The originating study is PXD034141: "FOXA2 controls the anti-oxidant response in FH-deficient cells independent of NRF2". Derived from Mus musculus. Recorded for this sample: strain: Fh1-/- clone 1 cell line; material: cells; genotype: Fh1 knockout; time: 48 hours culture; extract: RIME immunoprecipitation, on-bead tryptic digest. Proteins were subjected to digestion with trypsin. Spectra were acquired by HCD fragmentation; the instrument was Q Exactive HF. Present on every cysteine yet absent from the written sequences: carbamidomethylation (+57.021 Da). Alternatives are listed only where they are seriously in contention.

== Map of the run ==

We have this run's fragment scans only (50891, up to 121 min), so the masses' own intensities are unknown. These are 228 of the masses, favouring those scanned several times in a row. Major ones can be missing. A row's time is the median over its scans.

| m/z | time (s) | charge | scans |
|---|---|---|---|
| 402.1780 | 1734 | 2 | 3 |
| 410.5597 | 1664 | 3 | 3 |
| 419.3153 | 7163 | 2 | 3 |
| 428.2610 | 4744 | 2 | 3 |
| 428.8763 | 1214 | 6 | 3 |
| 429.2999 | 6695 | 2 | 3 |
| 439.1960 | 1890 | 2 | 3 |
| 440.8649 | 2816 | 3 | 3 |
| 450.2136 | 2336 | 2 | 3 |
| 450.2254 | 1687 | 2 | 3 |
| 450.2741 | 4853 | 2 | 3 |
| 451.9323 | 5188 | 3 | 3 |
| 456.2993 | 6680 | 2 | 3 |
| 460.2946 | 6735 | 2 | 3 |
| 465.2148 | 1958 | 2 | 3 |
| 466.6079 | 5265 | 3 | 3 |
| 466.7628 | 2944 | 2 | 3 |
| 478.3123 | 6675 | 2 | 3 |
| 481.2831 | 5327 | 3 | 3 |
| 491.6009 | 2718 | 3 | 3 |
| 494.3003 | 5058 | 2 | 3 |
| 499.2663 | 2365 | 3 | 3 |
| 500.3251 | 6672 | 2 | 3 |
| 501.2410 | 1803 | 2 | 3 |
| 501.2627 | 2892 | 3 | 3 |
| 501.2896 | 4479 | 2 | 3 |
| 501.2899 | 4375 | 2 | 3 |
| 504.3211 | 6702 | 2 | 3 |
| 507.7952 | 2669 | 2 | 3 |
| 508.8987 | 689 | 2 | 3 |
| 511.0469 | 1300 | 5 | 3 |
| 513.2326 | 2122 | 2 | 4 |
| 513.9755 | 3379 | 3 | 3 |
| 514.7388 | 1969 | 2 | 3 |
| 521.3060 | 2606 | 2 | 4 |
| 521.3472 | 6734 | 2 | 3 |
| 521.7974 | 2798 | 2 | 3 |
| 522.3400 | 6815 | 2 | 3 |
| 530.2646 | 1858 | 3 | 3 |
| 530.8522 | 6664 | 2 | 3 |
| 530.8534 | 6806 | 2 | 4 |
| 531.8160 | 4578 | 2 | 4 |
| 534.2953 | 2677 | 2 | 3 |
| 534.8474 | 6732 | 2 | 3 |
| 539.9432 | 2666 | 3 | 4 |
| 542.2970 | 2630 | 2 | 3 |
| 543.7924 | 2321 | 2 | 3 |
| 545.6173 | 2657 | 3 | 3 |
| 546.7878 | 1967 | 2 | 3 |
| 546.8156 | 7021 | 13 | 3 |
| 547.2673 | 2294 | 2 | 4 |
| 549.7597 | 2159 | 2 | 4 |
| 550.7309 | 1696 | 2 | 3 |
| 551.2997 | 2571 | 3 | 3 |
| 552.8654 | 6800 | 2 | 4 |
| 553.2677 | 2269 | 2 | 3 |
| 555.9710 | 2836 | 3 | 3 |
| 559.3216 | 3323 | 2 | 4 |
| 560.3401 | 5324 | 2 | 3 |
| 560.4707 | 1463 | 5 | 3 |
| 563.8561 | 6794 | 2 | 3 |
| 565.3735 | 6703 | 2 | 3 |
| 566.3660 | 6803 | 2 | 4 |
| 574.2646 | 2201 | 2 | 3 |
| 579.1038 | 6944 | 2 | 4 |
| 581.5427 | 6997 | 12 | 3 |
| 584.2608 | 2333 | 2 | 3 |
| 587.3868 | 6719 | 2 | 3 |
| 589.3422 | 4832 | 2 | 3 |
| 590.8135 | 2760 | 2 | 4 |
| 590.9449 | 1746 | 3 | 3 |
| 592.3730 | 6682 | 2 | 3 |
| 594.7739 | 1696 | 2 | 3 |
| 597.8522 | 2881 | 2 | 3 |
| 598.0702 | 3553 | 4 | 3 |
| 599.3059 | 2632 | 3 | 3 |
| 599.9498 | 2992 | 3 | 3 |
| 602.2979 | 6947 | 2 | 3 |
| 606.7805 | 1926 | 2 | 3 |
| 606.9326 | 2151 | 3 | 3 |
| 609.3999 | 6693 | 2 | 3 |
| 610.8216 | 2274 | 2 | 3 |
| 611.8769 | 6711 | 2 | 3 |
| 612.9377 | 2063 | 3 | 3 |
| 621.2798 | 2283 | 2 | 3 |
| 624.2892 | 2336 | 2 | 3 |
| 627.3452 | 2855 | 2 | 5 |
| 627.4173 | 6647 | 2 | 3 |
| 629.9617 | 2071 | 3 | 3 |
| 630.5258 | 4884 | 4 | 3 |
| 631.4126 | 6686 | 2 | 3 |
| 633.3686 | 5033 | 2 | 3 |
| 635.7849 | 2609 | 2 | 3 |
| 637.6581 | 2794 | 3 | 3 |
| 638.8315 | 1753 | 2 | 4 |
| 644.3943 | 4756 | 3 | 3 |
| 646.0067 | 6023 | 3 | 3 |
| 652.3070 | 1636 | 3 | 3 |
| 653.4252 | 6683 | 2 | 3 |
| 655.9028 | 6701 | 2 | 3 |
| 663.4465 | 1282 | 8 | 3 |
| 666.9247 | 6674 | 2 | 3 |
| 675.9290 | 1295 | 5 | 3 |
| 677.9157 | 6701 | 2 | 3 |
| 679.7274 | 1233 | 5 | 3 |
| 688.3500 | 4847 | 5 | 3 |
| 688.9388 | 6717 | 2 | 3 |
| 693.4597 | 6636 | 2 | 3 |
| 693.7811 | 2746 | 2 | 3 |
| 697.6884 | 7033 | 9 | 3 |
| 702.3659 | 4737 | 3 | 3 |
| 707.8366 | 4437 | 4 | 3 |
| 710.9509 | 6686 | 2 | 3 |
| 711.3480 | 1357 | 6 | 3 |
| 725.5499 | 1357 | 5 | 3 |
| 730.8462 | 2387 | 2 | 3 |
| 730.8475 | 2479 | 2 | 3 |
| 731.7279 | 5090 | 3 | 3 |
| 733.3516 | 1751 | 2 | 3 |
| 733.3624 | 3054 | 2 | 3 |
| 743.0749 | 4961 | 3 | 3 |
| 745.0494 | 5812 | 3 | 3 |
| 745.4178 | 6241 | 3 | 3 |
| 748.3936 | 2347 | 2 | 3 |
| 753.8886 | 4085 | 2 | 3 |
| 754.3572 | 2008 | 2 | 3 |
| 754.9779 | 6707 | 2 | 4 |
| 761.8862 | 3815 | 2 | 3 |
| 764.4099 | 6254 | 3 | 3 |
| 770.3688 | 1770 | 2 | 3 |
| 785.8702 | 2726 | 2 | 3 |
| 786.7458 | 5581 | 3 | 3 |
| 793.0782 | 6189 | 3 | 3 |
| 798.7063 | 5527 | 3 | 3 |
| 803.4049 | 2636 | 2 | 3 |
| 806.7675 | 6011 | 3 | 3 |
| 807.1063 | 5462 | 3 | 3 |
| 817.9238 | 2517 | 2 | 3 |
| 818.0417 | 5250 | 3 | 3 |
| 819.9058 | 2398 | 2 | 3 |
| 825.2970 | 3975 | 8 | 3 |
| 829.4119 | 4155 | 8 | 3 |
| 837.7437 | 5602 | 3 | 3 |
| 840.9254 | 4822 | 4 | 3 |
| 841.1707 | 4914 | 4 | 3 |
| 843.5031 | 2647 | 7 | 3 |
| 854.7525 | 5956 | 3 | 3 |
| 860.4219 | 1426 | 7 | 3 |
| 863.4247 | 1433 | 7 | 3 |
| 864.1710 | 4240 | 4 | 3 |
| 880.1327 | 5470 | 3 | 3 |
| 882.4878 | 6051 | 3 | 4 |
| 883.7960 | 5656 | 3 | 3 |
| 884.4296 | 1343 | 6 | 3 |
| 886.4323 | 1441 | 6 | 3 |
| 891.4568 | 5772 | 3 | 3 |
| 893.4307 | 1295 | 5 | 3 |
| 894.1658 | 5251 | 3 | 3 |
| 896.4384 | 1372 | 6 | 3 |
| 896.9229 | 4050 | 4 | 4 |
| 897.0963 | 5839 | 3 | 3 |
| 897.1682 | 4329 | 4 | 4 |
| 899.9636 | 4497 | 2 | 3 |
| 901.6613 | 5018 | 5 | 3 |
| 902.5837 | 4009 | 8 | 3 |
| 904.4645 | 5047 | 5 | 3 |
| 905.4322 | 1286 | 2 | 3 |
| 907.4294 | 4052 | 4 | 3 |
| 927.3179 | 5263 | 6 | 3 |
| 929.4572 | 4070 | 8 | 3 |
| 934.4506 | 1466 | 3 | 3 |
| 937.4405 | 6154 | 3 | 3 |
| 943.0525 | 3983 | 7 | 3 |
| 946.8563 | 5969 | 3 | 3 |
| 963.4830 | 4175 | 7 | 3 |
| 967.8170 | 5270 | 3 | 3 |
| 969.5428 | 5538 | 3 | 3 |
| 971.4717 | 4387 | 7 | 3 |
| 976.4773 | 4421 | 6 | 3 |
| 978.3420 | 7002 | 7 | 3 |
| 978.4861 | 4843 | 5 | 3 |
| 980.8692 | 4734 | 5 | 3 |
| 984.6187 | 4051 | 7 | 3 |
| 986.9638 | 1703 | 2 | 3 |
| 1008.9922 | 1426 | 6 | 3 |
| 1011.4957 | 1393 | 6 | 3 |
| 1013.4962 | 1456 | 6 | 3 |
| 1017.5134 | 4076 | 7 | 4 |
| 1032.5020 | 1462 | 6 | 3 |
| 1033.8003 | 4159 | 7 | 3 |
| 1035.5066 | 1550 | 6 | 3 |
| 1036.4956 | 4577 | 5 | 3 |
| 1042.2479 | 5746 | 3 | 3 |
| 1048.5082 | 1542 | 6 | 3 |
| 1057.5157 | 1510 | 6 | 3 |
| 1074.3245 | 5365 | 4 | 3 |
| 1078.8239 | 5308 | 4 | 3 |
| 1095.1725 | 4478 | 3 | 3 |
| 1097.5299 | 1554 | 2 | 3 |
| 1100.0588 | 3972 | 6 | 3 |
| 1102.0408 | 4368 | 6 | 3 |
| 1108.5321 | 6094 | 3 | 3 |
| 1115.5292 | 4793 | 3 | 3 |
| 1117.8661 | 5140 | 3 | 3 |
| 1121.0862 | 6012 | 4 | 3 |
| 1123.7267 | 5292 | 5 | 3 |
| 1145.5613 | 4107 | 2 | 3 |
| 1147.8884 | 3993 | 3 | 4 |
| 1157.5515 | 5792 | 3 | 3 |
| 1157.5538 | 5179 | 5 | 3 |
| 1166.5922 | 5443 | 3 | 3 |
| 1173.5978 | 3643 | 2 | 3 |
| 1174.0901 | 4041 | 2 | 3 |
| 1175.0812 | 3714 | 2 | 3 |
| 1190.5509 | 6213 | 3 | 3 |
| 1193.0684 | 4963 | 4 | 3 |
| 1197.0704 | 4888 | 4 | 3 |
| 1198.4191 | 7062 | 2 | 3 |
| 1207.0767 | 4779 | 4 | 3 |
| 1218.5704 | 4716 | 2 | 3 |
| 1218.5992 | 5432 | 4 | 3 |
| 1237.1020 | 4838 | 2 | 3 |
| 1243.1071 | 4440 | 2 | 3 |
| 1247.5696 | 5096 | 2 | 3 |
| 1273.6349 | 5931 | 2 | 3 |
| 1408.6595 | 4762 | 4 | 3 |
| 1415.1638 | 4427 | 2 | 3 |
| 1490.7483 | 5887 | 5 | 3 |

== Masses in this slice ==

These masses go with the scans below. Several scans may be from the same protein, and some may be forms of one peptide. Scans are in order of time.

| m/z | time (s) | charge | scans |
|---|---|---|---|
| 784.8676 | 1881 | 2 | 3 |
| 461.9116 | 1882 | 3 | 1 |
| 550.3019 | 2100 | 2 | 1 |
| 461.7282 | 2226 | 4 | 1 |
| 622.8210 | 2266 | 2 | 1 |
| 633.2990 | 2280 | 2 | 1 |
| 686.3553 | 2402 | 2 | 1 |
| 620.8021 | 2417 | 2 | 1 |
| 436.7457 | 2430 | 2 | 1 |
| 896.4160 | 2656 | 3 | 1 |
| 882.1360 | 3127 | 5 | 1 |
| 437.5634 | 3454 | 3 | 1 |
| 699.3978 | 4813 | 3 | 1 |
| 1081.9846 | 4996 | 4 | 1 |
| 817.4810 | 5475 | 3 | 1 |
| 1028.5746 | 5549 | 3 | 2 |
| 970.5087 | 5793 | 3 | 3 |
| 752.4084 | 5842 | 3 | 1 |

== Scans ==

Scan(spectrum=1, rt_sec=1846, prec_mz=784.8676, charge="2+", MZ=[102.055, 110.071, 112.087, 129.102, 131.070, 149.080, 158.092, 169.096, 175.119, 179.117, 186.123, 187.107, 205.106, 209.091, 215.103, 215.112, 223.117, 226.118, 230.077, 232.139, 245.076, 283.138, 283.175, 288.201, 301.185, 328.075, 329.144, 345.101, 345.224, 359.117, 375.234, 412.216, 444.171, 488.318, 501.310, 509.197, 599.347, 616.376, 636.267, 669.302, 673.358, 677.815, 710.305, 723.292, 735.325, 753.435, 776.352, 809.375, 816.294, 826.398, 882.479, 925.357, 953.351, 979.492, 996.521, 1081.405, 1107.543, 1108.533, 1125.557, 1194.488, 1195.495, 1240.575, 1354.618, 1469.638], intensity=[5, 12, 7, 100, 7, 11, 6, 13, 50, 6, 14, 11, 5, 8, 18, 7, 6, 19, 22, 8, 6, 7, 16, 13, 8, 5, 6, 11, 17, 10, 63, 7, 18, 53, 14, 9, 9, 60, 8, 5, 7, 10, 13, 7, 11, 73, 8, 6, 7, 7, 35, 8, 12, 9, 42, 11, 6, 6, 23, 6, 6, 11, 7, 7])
Candidate sequences:
* VDNDENEHQLSLR	confident, 99%
Protein: Nucleophosmin (Npm1, Q61937)
Fragment annotation:
y6	753.435
y3	375.234
y5	616.376
y4	488.318
y1	175.119
y8	996.521
y7	882.479
y9	1125.557
int DN	230.077
b2	215.103
b4	444.171
y2	288.201
imm H	110.071
b8	953.351
int DND	345.101
b9	1081.405
y12++	735.325
y10	1240.575
a2	187.107
y11++	677.815
int NDE	359.117
y5-NH3	599.347
y8-NH3	979.492
parent-NH3++	776.352
a8	925.357
y11	1354.618
imm R-NH3	112.087
b7	816.294
y12	1469.638
b3	329.144
y9-H2O	1107.543
y9-NH3	1108.533
b10 13C	1195.495
b10	1194.488
y1-NH3	158.092
int DE	245.076
y11-NH3++	669.302
imm E	102.055

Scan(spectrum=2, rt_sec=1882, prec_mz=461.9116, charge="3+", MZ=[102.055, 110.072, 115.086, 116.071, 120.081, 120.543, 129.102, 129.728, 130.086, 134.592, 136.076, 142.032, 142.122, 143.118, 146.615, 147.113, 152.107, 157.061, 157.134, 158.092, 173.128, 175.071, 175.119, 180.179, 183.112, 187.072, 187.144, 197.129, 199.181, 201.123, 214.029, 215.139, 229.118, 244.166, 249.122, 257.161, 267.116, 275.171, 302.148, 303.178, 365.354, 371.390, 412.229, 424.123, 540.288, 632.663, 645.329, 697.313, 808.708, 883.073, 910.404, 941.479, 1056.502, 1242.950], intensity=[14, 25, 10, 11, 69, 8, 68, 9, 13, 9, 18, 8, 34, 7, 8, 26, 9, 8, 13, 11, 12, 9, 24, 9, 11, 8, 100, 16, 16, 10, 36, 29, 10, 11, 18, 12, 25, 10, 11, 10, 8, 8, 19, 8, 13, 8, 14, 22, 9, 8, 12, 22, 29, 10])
Candidate sequences:
* ITLDSSNLQHQK	confident, 99%
Protein: Exosome complex exonuclease RRP44 (Dis3, Q9CSH3)
Fragment annotation:
a2	187.144
y1-H2O	129.102
b2	215.139
y9	1056.502
y1	147.113
imm H	110.072
y8	941.479
y3	412.229
b2-H2O	197.129
y1-NH3	130.086
y4	540.288
y2-H2O	257.161
y2	275.171

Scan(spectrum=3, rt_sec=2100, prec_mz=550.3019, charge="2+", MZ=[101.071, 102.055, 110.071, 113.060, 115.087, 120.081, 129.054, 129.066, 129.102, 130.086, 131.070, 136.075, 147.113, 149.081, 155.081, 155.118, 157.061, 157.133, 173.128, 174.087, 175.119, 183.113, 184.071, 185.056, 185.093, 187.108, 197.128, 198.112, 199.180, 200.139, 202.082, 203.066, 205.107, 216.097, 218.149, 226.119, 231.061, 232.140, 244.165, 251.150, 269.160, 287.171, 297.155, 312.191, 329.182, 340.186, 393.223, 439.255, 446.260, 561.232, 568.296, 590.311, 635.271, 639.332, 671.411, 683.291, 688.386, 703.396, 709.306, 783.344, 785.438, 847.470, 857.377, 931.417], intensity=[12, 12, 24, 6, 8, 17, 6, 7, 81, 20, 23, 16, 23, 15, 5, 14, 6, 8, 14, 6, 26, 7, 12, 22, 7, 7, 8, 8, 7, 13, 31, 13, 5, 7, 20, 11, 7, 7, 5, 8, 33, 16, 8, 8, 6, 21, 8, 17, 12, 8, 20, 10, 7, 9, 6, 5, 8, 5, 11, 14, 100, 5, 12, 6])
Candidate sequences:
* GGSLPK[+114.0317]VEAK	fairly confident, 90%
Protein: Nucleophosmin (Npm1, Q61937)
Fragment annotation:
y6	785.438
y1-H2O	129.102
b3	202.082
y1	147.113
int PK[+114.0317]VE	568.296
y2	218.149
y1-NH3	130.086
int PK[+114.0317]V	439.255
y2-H2O	200.139
b3-H2O	184.071
y4	446.260
imm E	102.055
int PK[+114.0317]VEA	639.332
b4-H2O	297.155
y6++	393.223
y5	688.386
y3-H2O	329.182
a3	174.087

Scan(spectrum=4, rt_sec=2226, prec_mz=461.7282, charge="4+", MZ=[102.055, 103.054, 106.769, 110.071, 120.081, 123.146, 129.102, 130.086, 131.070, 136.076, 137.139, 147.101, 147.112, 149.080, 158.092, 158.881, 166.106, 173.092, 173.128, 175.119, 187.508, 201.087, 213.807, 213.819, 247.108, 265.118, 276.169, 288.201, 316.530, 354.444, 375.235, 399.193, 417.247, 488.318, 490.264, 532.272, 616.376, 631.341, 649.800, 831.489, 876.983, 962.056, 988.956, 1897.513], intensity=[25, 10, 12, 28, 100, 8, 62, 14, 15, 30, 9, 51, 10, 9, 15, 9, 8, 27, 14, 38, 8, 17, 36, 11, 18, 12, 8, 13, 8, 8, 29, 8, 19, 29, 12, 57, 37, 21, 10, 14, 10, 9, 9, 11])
Against scan 1, this peptide measures about 275.16 Da heavier. Recurring here: that scan's y1, y2, y4 and y5. Moved by the same mass: that scan's b2 to 490.264 (b4 here).
Candidate sequences:
* FKVDNDENEHQLSLR	confident, 98%
Protein: Nucleophosmin (Npm1, Q61937)
Fragment annotation:
imm F	120.081
y1	175.119
y5	616.376
y4	488.318
b3	375.235
imm H	110.071
imm E	102.055
y1-NH3	158.092
y2	288.201
b4	490.264
b2	276.169

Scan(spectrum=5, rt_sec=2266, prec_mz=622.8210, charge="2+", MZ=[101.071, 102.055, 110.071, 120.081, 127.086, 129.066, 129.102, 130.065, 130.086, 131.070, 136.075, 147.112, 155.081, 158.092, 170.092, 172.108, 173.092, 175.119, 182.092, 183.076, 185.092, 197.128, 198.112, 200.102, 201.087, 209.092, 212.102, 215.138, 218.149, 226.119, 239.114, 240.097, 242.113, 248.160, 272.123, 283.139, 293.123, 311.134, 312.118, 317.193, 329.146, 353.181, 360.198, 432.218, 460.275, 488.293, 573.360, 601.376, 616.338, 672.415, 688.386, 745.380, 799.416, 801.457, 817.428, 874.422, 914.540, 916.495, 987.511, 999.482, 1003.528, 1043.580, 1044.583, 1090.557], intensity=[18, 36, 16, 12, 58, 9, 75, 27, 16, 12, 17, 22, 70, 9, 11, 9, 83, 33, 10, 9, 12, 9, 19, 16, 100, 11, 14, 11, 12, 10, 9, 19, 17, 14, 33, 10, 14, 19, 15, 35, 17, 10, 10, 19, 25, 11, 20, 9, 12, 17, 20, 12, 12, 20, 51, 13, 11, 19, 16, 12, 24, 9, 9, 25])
Candidate sequences:
* GPSSVEDIK[+114.0317]AK	fairly confident, 90%
Protein: Nucleophosmin (Npm1, Q61937)
Fragment annotation:
y1-H2O	129.102
b2	155.081
a2	127.086
y6	817.428
imm E	102.055
int PSS	272.123
y3	460.275
y9	1090.557
y8	1003.528
y1	147.112
y4	573.360
y5	688.386
b4-H2O	311.134
y7	916.495
b3	242.113
b4	329.146
y1-NH3	130.086
y6-H2O	799.416
y2	218.149

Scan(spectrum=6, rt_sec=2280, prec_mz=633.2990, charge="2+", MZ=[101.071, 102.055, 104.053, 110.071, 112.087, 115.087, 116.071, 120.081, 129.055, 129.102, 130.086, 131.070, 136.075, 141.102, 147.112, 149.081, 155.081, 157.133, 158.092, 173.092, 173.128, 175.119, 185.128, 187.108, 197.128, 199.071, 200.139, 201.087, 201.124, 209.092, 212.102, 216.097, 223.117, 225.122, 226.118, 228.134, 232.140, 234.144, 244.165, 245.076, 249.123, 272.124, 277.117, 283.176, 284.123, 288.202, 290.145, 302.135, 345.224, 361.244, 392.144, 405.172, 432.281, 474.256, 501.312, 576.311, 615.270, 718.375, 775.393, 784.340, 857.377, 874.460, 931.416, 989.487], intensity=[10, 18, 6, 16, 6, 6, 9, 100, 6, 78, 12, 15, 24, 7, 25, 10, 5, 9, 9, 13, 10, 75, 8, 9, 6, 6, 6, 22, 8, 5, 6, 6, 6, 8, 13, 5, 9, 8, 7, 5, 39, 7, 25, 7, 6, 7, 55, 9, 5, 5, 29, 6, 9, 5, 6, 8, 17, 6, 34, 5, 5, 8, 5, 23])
Candidate sequences:
* FEDVGGNDATLK	fairly confident, 90%
Protein: Nuclear valosin-containing protein-like (Nvl, Q9DBY8)
Fragment annotation:
imm F	120.081
y1-H2O	129.102
a2	249.123
y8	775.393
b3	392.144
b2	277.117
y1	147.112
y10	989.487
imm E	102.055
y1-NH3	130.086
y4	432.281
y9	874.460
int DVG	272.124
y7	718.375
y3	361.244

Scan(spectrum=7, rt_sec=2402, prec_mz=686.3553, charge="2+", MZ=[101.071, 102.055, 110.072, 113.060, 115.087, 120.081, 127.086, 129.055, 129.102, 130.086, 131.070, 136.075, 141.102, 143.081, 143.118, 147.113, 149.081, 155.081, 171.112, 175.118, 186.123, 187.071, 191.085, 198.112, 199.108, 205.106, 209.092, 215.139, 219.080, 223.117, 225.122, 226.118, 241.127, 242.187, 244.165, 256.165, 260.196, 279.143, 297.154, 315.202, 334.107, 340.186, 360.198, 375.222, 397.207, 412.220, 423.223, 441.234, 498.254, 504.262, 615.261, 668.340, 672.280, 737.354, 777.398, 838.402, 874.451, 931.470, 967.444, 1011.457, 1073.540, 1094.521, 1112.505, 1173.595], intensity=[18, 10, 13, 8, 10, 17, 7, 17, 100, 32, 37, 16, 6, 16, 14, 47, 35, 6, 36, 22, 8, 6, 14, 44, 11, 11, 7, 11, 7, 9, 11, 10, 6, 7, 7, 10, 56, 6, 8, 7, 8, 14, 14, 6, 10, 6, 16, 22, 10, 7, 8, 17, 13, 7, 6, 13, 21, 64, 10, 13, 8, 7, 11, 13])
Candidate sequences:
* TPK[+114.0317]GPSSVEDIK	fairly confident, 90%
Protein: Nucleophosmin (Npm1, Q61937)
Fragment annotation:
y1-H2O	129.102
y9	931.470
y2	260.196
y1	147.113
a2	171.112
y1-NH3	130.086
b3	441.234
y8	874.451
b3-H2O	423.223
y10	1173.595
b2	199.108
b10	1112.505
b4	498.254
int PK[+114.0317]G	397.207
imm E	102.055
int PSSVED	615.261
y4	504.262
y2-H2O	242.187
y3	375.222
y7	777.398

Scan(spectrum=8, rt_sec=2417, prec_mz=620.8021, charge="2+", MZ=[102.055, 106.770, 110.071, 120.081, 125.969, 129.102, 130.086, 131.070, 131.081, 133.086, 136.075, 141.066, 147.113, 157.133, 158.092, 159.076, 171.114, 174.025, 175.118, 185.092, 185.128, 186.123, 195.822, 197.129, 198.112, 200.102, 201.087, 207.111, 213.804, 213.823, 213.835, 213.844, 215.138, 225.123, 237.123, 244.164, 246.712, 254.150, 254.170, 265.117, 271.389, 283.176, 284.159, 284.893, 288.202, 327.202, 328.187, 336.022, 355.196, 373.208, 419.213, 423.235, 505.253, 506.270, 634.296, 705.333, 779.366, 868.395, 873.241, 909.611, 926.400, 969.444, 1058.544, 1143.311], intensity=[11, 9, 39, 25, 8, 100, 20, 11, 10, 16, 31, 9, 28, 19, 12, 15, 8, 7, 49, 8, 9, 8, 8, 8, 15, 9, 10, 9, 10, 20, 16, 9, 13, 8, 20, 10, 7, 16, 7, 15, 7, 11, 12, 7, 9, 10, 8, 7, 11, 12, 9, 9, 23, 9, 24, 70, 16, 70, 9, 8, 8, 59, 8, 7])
Candidate sequences:
* ASLTYAEAQMR	confident, 99%
Protein: Exosome complex exonuclease RRP44 (Dis3, Q9CSH3)
Fragment annotation:
y6	705.333
y7	868.395
y8	969.444
y1	175.118
imm Y	136.075
y5	634.296
y4	505.253
b3-H2O	254.150
b2	159.076
y1-NH3	158.092
b4	373.208
b4-H2O	355.196
imm E	102.055
a3	244.164
a2	131.081
b2-H2O	141.066

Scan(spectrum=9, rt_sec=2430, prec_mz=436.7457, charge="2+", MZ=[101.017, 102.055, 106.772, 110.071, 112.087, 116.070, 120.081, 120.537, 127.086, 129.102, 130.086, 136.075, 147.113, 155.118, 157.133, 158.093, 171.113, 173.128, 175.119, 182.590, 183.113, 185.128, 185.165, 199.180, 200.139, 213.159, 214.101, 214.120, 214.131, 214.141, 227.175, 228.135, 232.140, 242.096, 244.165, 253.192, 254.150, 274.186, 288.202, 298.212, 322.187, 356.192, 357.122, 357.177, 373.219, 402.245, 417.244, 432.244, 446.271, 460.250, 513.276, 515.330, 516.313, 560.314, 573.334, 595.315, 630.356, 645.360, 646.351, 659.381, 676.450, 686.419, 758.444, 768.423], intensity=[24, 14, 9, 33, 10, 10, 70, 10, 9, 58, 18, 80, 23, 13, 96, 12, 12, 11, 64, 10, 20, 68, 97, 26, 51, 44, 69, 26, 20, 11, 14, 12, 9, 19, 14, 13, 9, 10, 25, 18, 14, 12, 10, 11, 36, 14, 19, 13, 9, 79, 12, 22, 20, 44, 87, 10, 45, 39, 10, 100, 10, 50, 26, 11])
Candidate sequences:
* NLEVELR	fairly confident, 90%
Protein: Intraflagellar transport protein 81 homolog (Ift81, O35594)
Fragment annotation:
y1	175.119
a2	200.139
y5	645.360
y6	758.444
y2	288.202
y4	516.313
y3	417.244
imm E	102.055
y1-NH3	158.093
b2	228.135
b3	357.177
imm R-NH3	112.087

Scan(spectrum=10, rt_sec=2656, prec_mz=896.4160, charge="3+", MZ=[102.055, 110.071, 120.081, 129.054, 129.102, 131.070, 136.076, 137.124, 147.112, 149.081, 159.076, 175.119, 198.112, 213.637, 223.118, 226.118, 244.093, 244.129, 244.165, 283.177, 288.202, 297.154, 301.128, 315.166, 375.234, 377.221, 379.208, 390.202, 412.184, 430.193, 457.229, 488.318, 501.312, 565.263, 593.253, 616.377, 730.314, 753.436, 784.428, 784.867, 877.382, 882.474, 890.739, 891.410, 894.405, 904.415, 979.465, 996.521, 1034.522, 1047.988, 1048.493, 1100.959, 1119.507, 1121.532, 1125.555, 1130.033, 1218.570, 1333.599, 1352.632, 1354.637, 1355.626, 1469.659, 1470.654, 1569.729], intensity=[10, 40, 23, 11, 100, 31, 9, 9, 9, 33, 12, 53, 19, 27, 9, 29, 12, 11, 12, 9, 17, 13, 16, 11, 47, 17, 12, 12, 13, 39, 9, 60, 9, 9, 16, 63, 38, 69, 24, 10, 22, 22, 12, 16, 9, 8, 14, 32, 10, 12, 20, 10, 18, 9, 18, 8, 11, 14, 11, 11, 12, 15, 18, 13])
Against scan 4, this peptide measures about 843.34 Da heavier. Shared peaks include scan 4's y1, y2, y4 and y5. Moved by the same mass: that scan's b2 to 1119.507 (b8 here), b3 to 1218.570 (b9 here), b4 to 1333.599 (b10 here).
Candidate sequences:
* ADKDYHFK[+114.0317]VDNDENEHQLSLR	fairly confident, 90%
Protein: Nucleophosmin (Npm1, Q61937)
Fragment annotation:
y6	753.436
y5	616.377
y4	488.318
y1	175.119
y3	375.234
imm H	110.071
b4	430.193
b6	730.314
b3-H2O++	149.081
y8	996.521
imm F	120.081
b7	877.382
y7	882.474
y16++ 13C	1048.493
y12 13C	1470.654
y9	1125.555
b8	1119.507
y6++	377.221
y2	288.202
int YH	301.128
b5	593.253
y12	1469.659
b10	1333.599
y15++	979.465
b4-H2O	412.184
b3-H2O	297.154
y16++	1047.988
int FK[+114.0317]	390.202
int HQL	379.208
int EN	244.093
parent-NH3+++	890.739
a2	159.076
b9	1218.570
y11	1354.637
b3	315.166
int DK	244.129
imm E	102.055
y13++	784.867
imm Y	136.076
a5	565.263
int K[+114.0317]VD	457.229

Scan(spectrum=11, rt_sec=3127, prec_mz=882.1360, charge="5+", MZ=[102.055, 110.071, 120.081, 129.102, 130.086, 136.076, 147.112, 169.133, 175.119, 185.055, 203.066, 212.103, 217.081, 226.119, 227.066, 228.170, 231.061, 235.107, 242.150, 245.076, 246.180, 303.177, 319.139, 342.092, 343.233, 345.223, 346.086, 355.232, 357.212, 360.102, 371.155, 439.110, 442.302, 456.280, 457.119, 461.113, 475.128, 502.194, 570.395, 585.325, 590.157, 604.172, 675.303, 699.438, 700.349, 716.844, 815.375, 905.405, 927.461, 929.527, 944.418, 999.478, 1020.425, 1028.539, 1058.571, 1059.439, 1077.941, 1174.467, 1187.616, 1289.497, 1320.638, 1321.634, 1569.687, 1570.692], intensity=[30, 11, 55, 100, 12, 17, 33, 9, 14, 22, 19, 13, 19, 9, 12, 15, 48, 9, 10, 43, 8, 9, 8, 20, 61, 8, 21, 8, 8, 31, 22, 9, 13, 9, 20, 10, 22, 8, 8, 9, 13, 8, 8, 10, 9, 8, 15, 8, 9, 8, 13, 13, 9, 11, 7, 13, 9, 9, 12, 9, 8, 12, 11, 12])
Candidate sequences:
* VKLDEDDEDDDEDDEDDEDDDDDDFDEEETEEKVPVK as its M+2 isotope	confident, 99%
Protein: Nucleophosmin (Npm1, Q61937)
Fragment annotation:
y1-H2O	129.102
y3	343.233
imm F	120.081
y1	147.112
int DED	360.102
imm E	102.055
int DEDD	475.128
int DDD	346.086
int DED-H2O	342.092
b7	815.375
b2	228.170
b8	944.418
b9	1059.439
y4	442.302
y1-NH3	130.086
y10	1187.616
int DDDD	461.113
y6	699.438
b10	1174.467
b6	700.349
b5	585.325
b11	1289.497
b4	456.280
y8	929.527
y5	570.395
y2	246.180
int KLD	357.212
y9	1058.571

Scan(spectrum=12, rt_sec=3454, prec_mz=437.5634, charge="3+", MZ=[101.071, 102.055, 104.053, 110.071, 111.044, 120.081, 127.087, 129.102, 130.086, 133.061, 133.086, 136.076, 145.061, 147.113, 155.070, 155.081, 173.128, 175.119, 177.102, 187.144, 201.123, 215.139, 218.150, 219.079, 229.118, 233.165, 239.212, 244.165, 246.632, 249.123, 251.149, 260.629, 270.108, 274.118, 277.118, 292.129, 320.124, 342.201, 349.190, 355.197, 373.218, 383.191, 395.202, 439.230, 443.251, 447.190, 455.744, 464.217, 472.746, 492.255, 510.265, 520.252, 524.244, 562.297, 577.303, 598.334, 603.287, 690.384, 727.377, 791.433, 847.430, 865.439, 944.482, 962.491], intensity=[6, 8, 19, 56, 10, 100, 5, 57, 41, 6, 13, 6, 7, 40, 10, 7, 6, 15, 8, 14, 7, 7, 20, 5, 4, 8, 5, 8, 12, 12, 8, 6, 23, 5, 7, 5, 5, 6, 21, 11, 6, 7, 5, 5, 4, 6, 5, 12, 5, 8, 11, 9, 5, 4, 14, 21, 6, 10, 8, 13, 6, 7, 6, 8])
Candidate sequences:
* PGDLHTLLDMAK	confident, 99%
Protein: Pre-rRNA-processing protein TSR1 homolog (Tsr1, Q5SWD9)
Fragment annotation:
y1-H2O	129.102
imm H	110.071
y1-NH3	130.086
y1	147.113
b3	270.108
y3	349.190
y2	218.150
imm M	104.053
y5	577.303
int TL-CO	187.144
y7	791.433
y4	464.217
a4	355.197
y6	690.384
b5	520.252
b9	962.491
int LH	251.149
a5	492.255
int TL	215.139
b4	383.191
y2-NH3	201.123
b2	155.081
b9-H2O	944.482
int LLD	342.201
b5++	260.629
b6-H2O	603.287
y4-NH3	447.190
a2	127.087
y8-H2O++	455.744
b9-H2O++	472.746
int TLLD	443.251
int DL	229.118

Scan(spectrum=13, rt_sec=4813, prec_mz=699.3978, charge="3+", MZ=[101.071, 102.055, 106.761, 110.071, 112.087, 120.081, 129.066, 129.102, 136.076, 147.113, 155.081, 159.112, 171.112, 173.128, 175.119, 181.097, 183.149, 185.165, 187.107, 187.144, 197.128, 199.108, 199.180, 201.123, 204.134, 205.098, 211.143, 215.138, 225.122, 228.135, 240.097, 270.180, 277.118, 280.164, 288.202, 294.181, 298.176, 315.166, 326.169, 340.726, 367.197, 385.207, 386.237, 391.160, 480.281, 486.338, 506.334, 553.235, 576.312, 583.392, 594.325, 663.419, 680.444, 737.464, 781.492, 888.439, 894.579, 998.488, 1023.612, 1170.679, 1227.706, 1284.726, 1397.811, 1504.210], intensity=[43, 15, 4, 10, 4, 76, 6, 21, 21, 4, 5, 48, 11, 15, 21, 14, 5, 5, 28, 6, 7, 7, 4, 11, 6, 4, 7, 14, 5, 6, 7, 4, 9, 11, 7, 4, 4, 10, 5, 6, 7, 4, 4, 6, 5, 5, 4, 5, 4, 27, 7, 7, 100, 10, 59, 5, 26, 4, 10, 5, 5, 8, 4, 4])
Candidate sequences:
* SVQPTVSLGGFEITPPVVLR	confident, 99%
Protein: Nucleophosmin (Npm1, Q61937)
Fragment annotation:
y6	680.444
imm F	120.081
y7	781.492
a2	159.112
imm Q	101.071
b2	187.107
y5	583.392
y8	894.579
y1	175.119
imm E	102.055
int TV-CO	173.128
int PT-H2O	181.097
int IT	215.138
int TV	201.123
int LG	171.112
int PTV-H2O	280.164
b3	315.166
y9	1023.612
int FE	277.118
y12	1284.726
int PV	197.128
b6-H2O	594.325
y2	288.202
int PT	199.108
y6-NH3	663.419
y6++	340.726
int GGFE	391.160
int VQ	228.135
int IT-CO	187.144
y10	1170.679
y4	486.338
y11	1227.706
int PTVS	385.207
y13	1397.811
int GF	205.098
int PPV	294.181
imm R-NH3	112.087
int PTV	298.176
int PPVVL	506.334

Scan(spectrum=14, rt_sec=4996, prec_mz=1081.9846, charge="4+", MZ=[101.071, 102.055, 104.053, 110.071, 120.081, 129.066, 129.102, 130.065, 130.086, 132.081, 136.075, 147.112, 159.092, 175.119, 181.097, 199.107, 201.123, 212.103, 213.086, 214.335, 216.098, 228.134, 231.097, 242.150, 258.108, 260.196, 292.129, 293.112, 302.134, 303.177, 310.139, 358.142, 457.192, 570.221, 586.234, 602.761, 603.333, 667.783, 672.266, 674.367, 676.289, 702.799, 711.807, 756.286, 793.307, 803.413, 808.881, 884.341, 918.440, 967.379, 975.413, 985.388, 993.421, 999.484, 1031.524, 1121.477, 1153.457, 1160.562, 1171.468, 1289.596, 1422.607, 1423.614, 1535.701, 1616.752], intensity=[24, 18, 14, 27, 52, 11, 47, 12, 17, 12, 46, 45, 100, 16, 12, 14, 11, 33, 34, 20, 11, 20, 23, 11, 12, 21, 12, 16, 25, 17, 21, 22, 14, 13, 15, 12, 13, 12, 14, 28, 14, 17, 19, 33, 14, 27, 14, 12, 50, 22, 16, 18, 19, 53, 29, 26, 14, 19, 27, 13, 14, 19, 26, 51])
Candidate sequences:
* ADPDHQESLQTEAIPDPMEGEQTWPTEEELDEADDLLK as its M+3 isotope	fairly confident, 85%
Protein: Pre-rRNA-processing protein TSR1 homolog (Tsr1, Q5SWD9)
Fragment annotation:
imm W	159.092
y14	1616.752
y8	918.440
y1-H2O	129.102
y1	147.112
int DP	213.086
y9	1031.524
y6	674.367
y7	803.413
imm H	110.071
b10	1121.477
b14	1535.701
int TEA	302.134
imm Q	101.071
int TE	231.097
int PME	358.142
y2	260.196
int PDP	310.139
b9	993.421
y10	1160.562
b13++	711.807
b13 13C	1423.614
imm E	102.055
y1-NH3	130.086
b13-H2O++	702.799
b9-H2O	975.413
int PTEEE	586.234
y14++	808.881
b13	1422.607
int PT	199.107
int PTEE	457.192
b7	793.307
b12++	676.289
imm M	104.053
int PMEGEQ	672.266
int PDPME	570.221
y5	603.333
y11	1289.596
int QE	258.108
b12-NH3++	667.783
b11-H2O++	602.761
int PT-H2O	181.097
int LQ	242.150
int SL	201.123

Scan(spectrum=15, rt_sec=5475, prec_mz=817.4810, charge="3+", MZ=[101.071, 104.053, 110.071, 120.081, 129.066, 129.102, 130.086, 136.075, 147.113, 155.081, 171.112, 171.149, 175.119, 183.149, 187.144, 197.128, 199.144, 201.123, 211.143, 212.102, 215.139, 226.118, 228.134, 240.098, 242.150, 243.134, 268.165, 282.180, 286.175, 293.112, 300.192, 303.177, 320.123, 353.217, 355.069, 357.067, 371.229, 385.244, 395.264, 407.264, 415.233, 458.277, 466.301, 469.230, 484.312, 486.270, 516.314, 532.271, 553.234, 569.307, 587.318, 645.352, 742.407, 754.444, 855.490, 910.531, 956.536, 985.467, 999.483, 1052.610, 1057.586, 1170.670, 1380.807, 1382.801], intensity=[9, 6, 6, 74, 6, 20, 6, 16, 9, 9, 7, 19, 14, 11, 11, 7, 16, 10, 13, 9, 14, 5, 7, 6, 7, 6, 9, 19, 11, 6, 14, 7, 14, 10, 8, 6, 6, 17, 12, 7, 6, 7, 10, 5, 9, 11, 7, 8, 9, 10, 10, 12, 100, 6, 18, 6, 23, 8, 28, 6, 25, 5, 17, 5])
Candidate sequences:
* VVTIAPGLFATPLLTTLPEK[+114.0317]VR	fairly confident, 90%
Protein: 3-hydroxyacyl-CoA dehydrogenase type-2 (Hsd17b10, O08756)
Fragment annotation:
y5	742.407
imm F	120.081
y8	1057.586
y7	956.536
b3-H2O	282.180
a2	171.149
y6	855.490
int VTIA	385.244
y11	1380.807
b2	199.144
int TI	215.139
y1	175.119
b3	300.192
int PL	211.143
b4-H2O	395.264
y4	645.352
int PGLFA	486.270
int PL-CO	183.149
int TI-CO	187.144
int TIA	286.175
b5-H2O	466.301
int VT	201.123
int PGLFAT	587.318
b5	484.312
int PG	155.081
int PGL	268.165
int GL	171.112
int TI-H2O	197.128
y3	516.314
b11-H2O	1052.610
int PGLF	415.233
int PEK[+114.0317]	469.230
int APG	226.118
y9	1170.670

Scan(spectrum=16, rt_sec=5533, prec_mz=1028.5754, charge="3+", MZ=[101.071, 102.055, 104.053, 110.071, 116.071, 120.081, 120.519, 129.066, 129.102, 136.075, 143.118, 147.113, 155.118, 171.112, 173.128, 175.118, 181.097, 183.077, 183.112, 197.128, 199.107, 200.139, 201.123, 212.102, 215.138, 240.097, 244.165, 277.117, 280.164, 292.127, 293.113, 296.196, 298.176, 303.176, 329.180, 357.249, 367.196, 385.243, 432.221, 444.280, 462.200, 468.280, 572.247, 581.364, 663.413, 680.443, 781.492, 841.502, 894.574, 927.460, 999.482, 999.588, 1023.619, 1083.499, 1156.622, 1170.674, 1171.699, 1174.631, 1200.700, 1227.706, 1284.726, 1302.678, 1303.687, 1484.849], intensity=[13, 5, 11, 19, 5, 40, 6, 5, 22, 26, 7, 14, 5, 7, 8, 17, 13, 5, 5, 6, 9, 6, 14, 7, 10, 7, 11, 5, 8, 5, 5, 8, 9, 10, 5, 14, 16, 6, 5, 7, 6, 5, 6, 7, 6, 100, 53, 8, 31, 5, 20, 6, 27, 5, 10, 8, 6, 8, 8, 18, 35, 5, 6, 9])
Relative to scan 13, the neutral mass is about 987.53 Da heavier. The peaks in common include that scan's y1, y6, y7, y8, y9, y10, y11 and y12. Shifted by that mass: scan 13's b2 to 1174.631 (b10 here).
Candidate sequences:
* VTLATLK[+114.0317]M[+15.9949]SVQPTVSLGGFEITPPVVLR	fairly confident, 90%
Protein: Nucleophosmin (Npm1, Q61937)
Fragment annotation:
y6	680.443
y7	781.492
imm F	120.081
y12	1284.726
y8	894.574
y9	1023.619
y11	1227.706
y1	175.118
a4	357.249
b2	201.123
int PT-H2O	181.097
imm Q	101.071
imm M	104.053
b10-H2O	1156.622
int TL	215.138
int PT	199.107
int PTV	298.176
y14	1484.849
int PTV-H2O	280.164
a2	173.128
b3-H2O	296.196
y10	1170.674
b7	841.502
b10	1174.631
int LG-CO	143.118
int LG	171.112
b6-H2O	581.364
b4	385.243
int M[+15.9949]SVQ	462.200
y6-NH3	663.413
int PV	197.128
b2-H2O	183.112
b5-H2O	468.280
imm E	102.055
int FE	277.117

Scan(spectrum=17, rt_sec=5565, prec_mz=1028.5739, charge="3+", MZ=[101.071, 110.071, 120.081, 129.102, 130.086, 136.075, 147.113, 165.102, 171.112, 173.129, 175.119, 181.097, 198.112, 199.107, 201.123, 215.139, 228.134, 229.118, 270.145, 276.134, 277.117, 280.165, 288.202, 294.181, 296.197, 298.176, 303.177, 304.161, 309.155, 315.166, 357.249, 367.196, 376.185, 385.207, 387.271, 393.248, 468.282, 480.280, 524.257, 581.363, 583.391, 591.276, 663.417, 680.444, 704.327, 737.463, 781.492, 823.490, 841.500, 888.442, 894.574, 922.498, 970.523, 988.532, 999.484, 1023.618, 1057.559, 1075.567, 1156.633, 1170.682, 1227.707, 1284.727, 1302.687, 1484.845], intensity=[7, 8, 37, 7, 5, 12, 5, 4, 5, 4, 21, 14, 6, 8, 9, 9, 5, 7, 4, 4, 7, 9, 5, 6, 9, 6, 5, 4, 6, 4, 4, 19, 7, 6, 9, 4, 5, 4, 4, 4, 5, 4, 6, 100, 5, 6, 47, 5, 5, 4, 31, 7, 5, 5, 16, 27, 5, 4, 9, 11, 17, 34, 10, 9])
Same precursor as scan 16. Recurring here: scan 16's y6, y7, y8, y9, y10, y11, y12 and y14.
Candidate sequences:
* VTLATLK[+114.0317]M[+15.9949]SVQPTVSLGGFEITPPVVLR	fairly confident, 90%
Protein: Nucleophosmin (Npm1, Q61937)
Fragment annotation:
y6	680.444
y7	781.492
imm F	120.081
y12	1284.727
y8	894.574
y9	1023.618
y1	175.119
y11	1227.707
int PT-H2O	181.097
y10	1170.682
b11	1302.687
y14	1484.845
b2	201.123
int PTV-H2O	280.165
int TL	215.139
b3-H2O	296.197
b10-H2O	1156.633
y3	387.271
int PT	199.107
imm Q	101.071
int FE	277.117
int PTV	298.176
int PTVS	385.207
int PPV	294.181
y6-NH3	663.417
y2	288.202
b7-H2O	823.490
b7	841.500
int VQ	228.134
b9-H2O	1057.559
int LG	171.112
b8-H2O	970.523
b8	988.532
y5	583.391
b5-H2O	468.282
int SVQ	315.166
a2	173.129
b6-H2O	581.363
b9	1075.567
int PPVV	393.248

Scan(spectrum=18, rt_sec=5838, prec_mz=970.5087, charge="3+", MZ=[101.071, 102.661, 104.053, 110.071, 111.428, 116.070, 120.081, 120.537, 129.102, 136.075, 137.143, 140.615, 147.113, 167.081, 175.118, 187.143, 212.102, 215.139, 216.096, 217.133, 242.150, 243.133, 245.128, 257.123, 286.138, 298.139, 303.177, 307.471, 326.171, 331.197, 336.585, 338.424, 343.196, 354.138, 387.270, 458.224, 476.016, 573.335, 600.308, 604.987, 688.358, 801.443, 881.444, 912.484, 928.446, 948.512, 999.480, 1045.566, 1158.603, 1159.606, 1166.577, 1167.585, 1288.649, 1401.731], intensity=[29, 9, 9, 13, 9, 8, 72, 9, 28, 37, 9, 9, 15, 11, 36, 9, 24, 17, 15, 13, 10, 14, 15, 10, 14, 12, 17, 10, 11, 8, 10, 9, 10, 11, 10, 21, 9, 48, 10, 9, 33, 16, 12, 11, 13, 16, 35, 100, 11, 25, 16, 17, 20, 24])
Candidate sequences:
* LGDPAEYAHLVQTIIENPFLN[+0.9840]GEVIR	fairly confident, 90%
Protein: 3-hydroxyacyl-CoA dehydrogenase type-2 (Hsd17b10, O08756)
Fragment annotation:
y9	1045.566
imm F	120.081
y5	573.335
imm Y	136.075
y1	175.118
y6	688.358
imm Q	101.071
y10	1159.606
y12	1401.731
int NP	212.102
y11	1288.649
b11 13C	1167.585
int TI	215.139
y8	948.512
y7	801.443
b11	1166.577
int PF	245.128
int IE	243.133
b3	286.138
int PF-CO	217.133
imm H	110.071
int PAE	298.139
y3	387.270
int QTI	343.196
int TI-CO	187.143

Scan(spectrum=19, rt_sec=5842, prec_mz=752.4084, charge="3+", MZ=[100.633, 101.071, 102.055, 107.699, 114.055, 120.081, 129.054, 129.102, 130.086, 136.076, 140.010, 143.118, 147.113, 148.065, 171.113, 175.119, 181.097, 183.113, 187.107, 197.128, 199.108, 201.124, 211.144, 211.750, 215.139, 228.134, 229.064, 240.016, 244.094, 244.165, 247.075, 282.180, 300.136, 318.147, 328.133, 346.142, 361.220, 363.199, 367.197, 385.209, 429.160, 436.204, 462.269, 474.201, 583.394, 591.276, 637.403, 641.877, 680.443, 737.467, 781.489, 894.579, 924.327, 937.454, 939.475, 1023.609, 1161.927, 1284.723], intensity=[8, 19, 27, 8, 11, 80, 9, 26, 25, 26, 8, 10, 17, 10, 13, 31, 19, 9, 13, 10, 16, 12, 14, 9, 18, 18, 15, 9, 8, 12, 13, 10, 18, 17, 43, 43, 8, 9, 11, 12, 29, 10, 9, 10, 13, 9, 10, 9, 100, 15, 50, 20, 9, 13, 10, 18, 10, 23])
Compared with scan 13, this peptide measures about 159.03 Da heavier. Recurring here: that scan's y1, y5, y6, y7, y8, y9 and y12. Shifted by that mass: that scan's b2 to 346.142 (b3 here), b3 to 474.201 (b4 here).
Candidate sequences:
* [+27.9949]-MSVQPTVSLGGFEITPPVVLR	fairly confident, 85%
Protein: Nucleophosmin (Npm1, Q61937)
Fragment annotation:
y6	680.443
imm F	120.081
y7	781.489
b3	346.142
b3-H2O	328.133
y1	175.119
imm E	102.055
y12	1284.723
y8	894.579
int PT-H2O	181.097
imm Q	101.071
int VQ	228.134
y9	1023.609
int IT	215.139
a3	318.147
int PT	199.108
b2-H2O	229.064
int LG	171.113
y5	583.394
int SV	187.107
b2	247.075
int TV	201.124
int PTVS	385.209
int PV	197.128
int LG-CO	143.118
b4	474.201
int TV-H2O	183.113

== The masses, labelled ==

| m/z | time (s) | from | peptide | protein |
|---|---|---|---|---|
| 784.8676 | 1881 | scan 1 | VDNDENEHQLSLR | Npm1 |
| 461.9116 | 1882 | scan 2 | ITLDSSNLQHQK | Dis3 |
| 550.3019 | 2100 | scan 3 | GGSLPK[+114.0317]VEAK | Npm1 |
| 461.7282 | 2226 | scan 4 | FKVDNDENEHQLSLR | Npm1 |
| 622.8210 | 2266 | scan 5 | GPSSVEDIK[+114.0317]AK | Npm1 |
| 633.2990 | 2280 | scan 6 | FEDVGGNDATLK | Nvl |
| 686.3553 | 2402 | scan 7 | TPK[+114.0317]GPSSVEDIK | Npm1 |
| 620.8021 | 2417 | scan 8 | ASLTYAEAQMR | Dis3 |
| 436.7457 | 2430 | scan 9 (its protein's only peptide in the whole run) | NLEVELR | Ift81 (rests on one peptide) |
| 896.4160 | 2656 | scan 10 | ADKDYHFK[+114.0317]VDNDENEHQLSLR | Npm1 |
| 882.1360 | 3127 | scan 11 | VKLDEDDEDDDEDDEDDEDDDDDDFDEEETEEKVPVK as its M+2 isotope | Npm1 |
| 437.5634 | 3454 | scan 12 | PGDLHTLLDMAK | Tsr1 |
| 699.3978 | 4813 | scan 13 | SVQPTVSLGGFEITPPVVLR | Npm1 |
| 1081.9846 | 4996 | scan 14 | ADPDHQESLQTEAIPDPMEGEQTWPTEEELDEADDLLK as its M+3 isotope | Tsr1 |
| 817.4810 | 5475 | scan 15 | VVTIAPGLFATPLLTTLPEK[+114.0317]VR | Hsd17b10 |
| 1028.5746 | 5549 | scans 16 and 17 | VTLATLK[+114.0317]M[+15.9949]SVQPTVSLGGFEITPPVVLR | Npm1 |
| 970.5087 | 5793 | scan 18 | LGDPAEYAHLVQTIIENPFLN[+0.9840]GEVIR | Hsd17b10 |
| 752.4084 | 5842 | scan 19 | [+27.9949]-MSVQPTVSLGGFEITPPVVLR | Npm1 |

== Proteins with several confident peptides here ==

- Scans 1, 3, 4, 5, 7, 10, 11, 13, 16, 17 and 19: 10 peptides of Nucleophosmin (Npm1, Q61937). These scans cover residues 25-45, 74-101, 156-192, 235-248 and 256-265 of its 292 residues.
- Scans 2 and 8: 2 peptides of Exosome complex exonuclease RRP44 (Dis3, Q9CSH3). These scans cover residues 586-596 and 911-922 of its 958 residues.
- Scans 12 and 14: 2 peptides of Pre-rRNA-processing protein TSR1 homolog (Tsr1, Q5SWD9). These scans cover residues 140-151 and 347-384 of its 803 residues.
- Scans 15 and 18: 2 peptides of 3-hydroxyacyl-CoA dehydrogenase type-2 (Hsd17b10, O08756). These scans cover residues 193-214 and 227-252 of its 261 residues.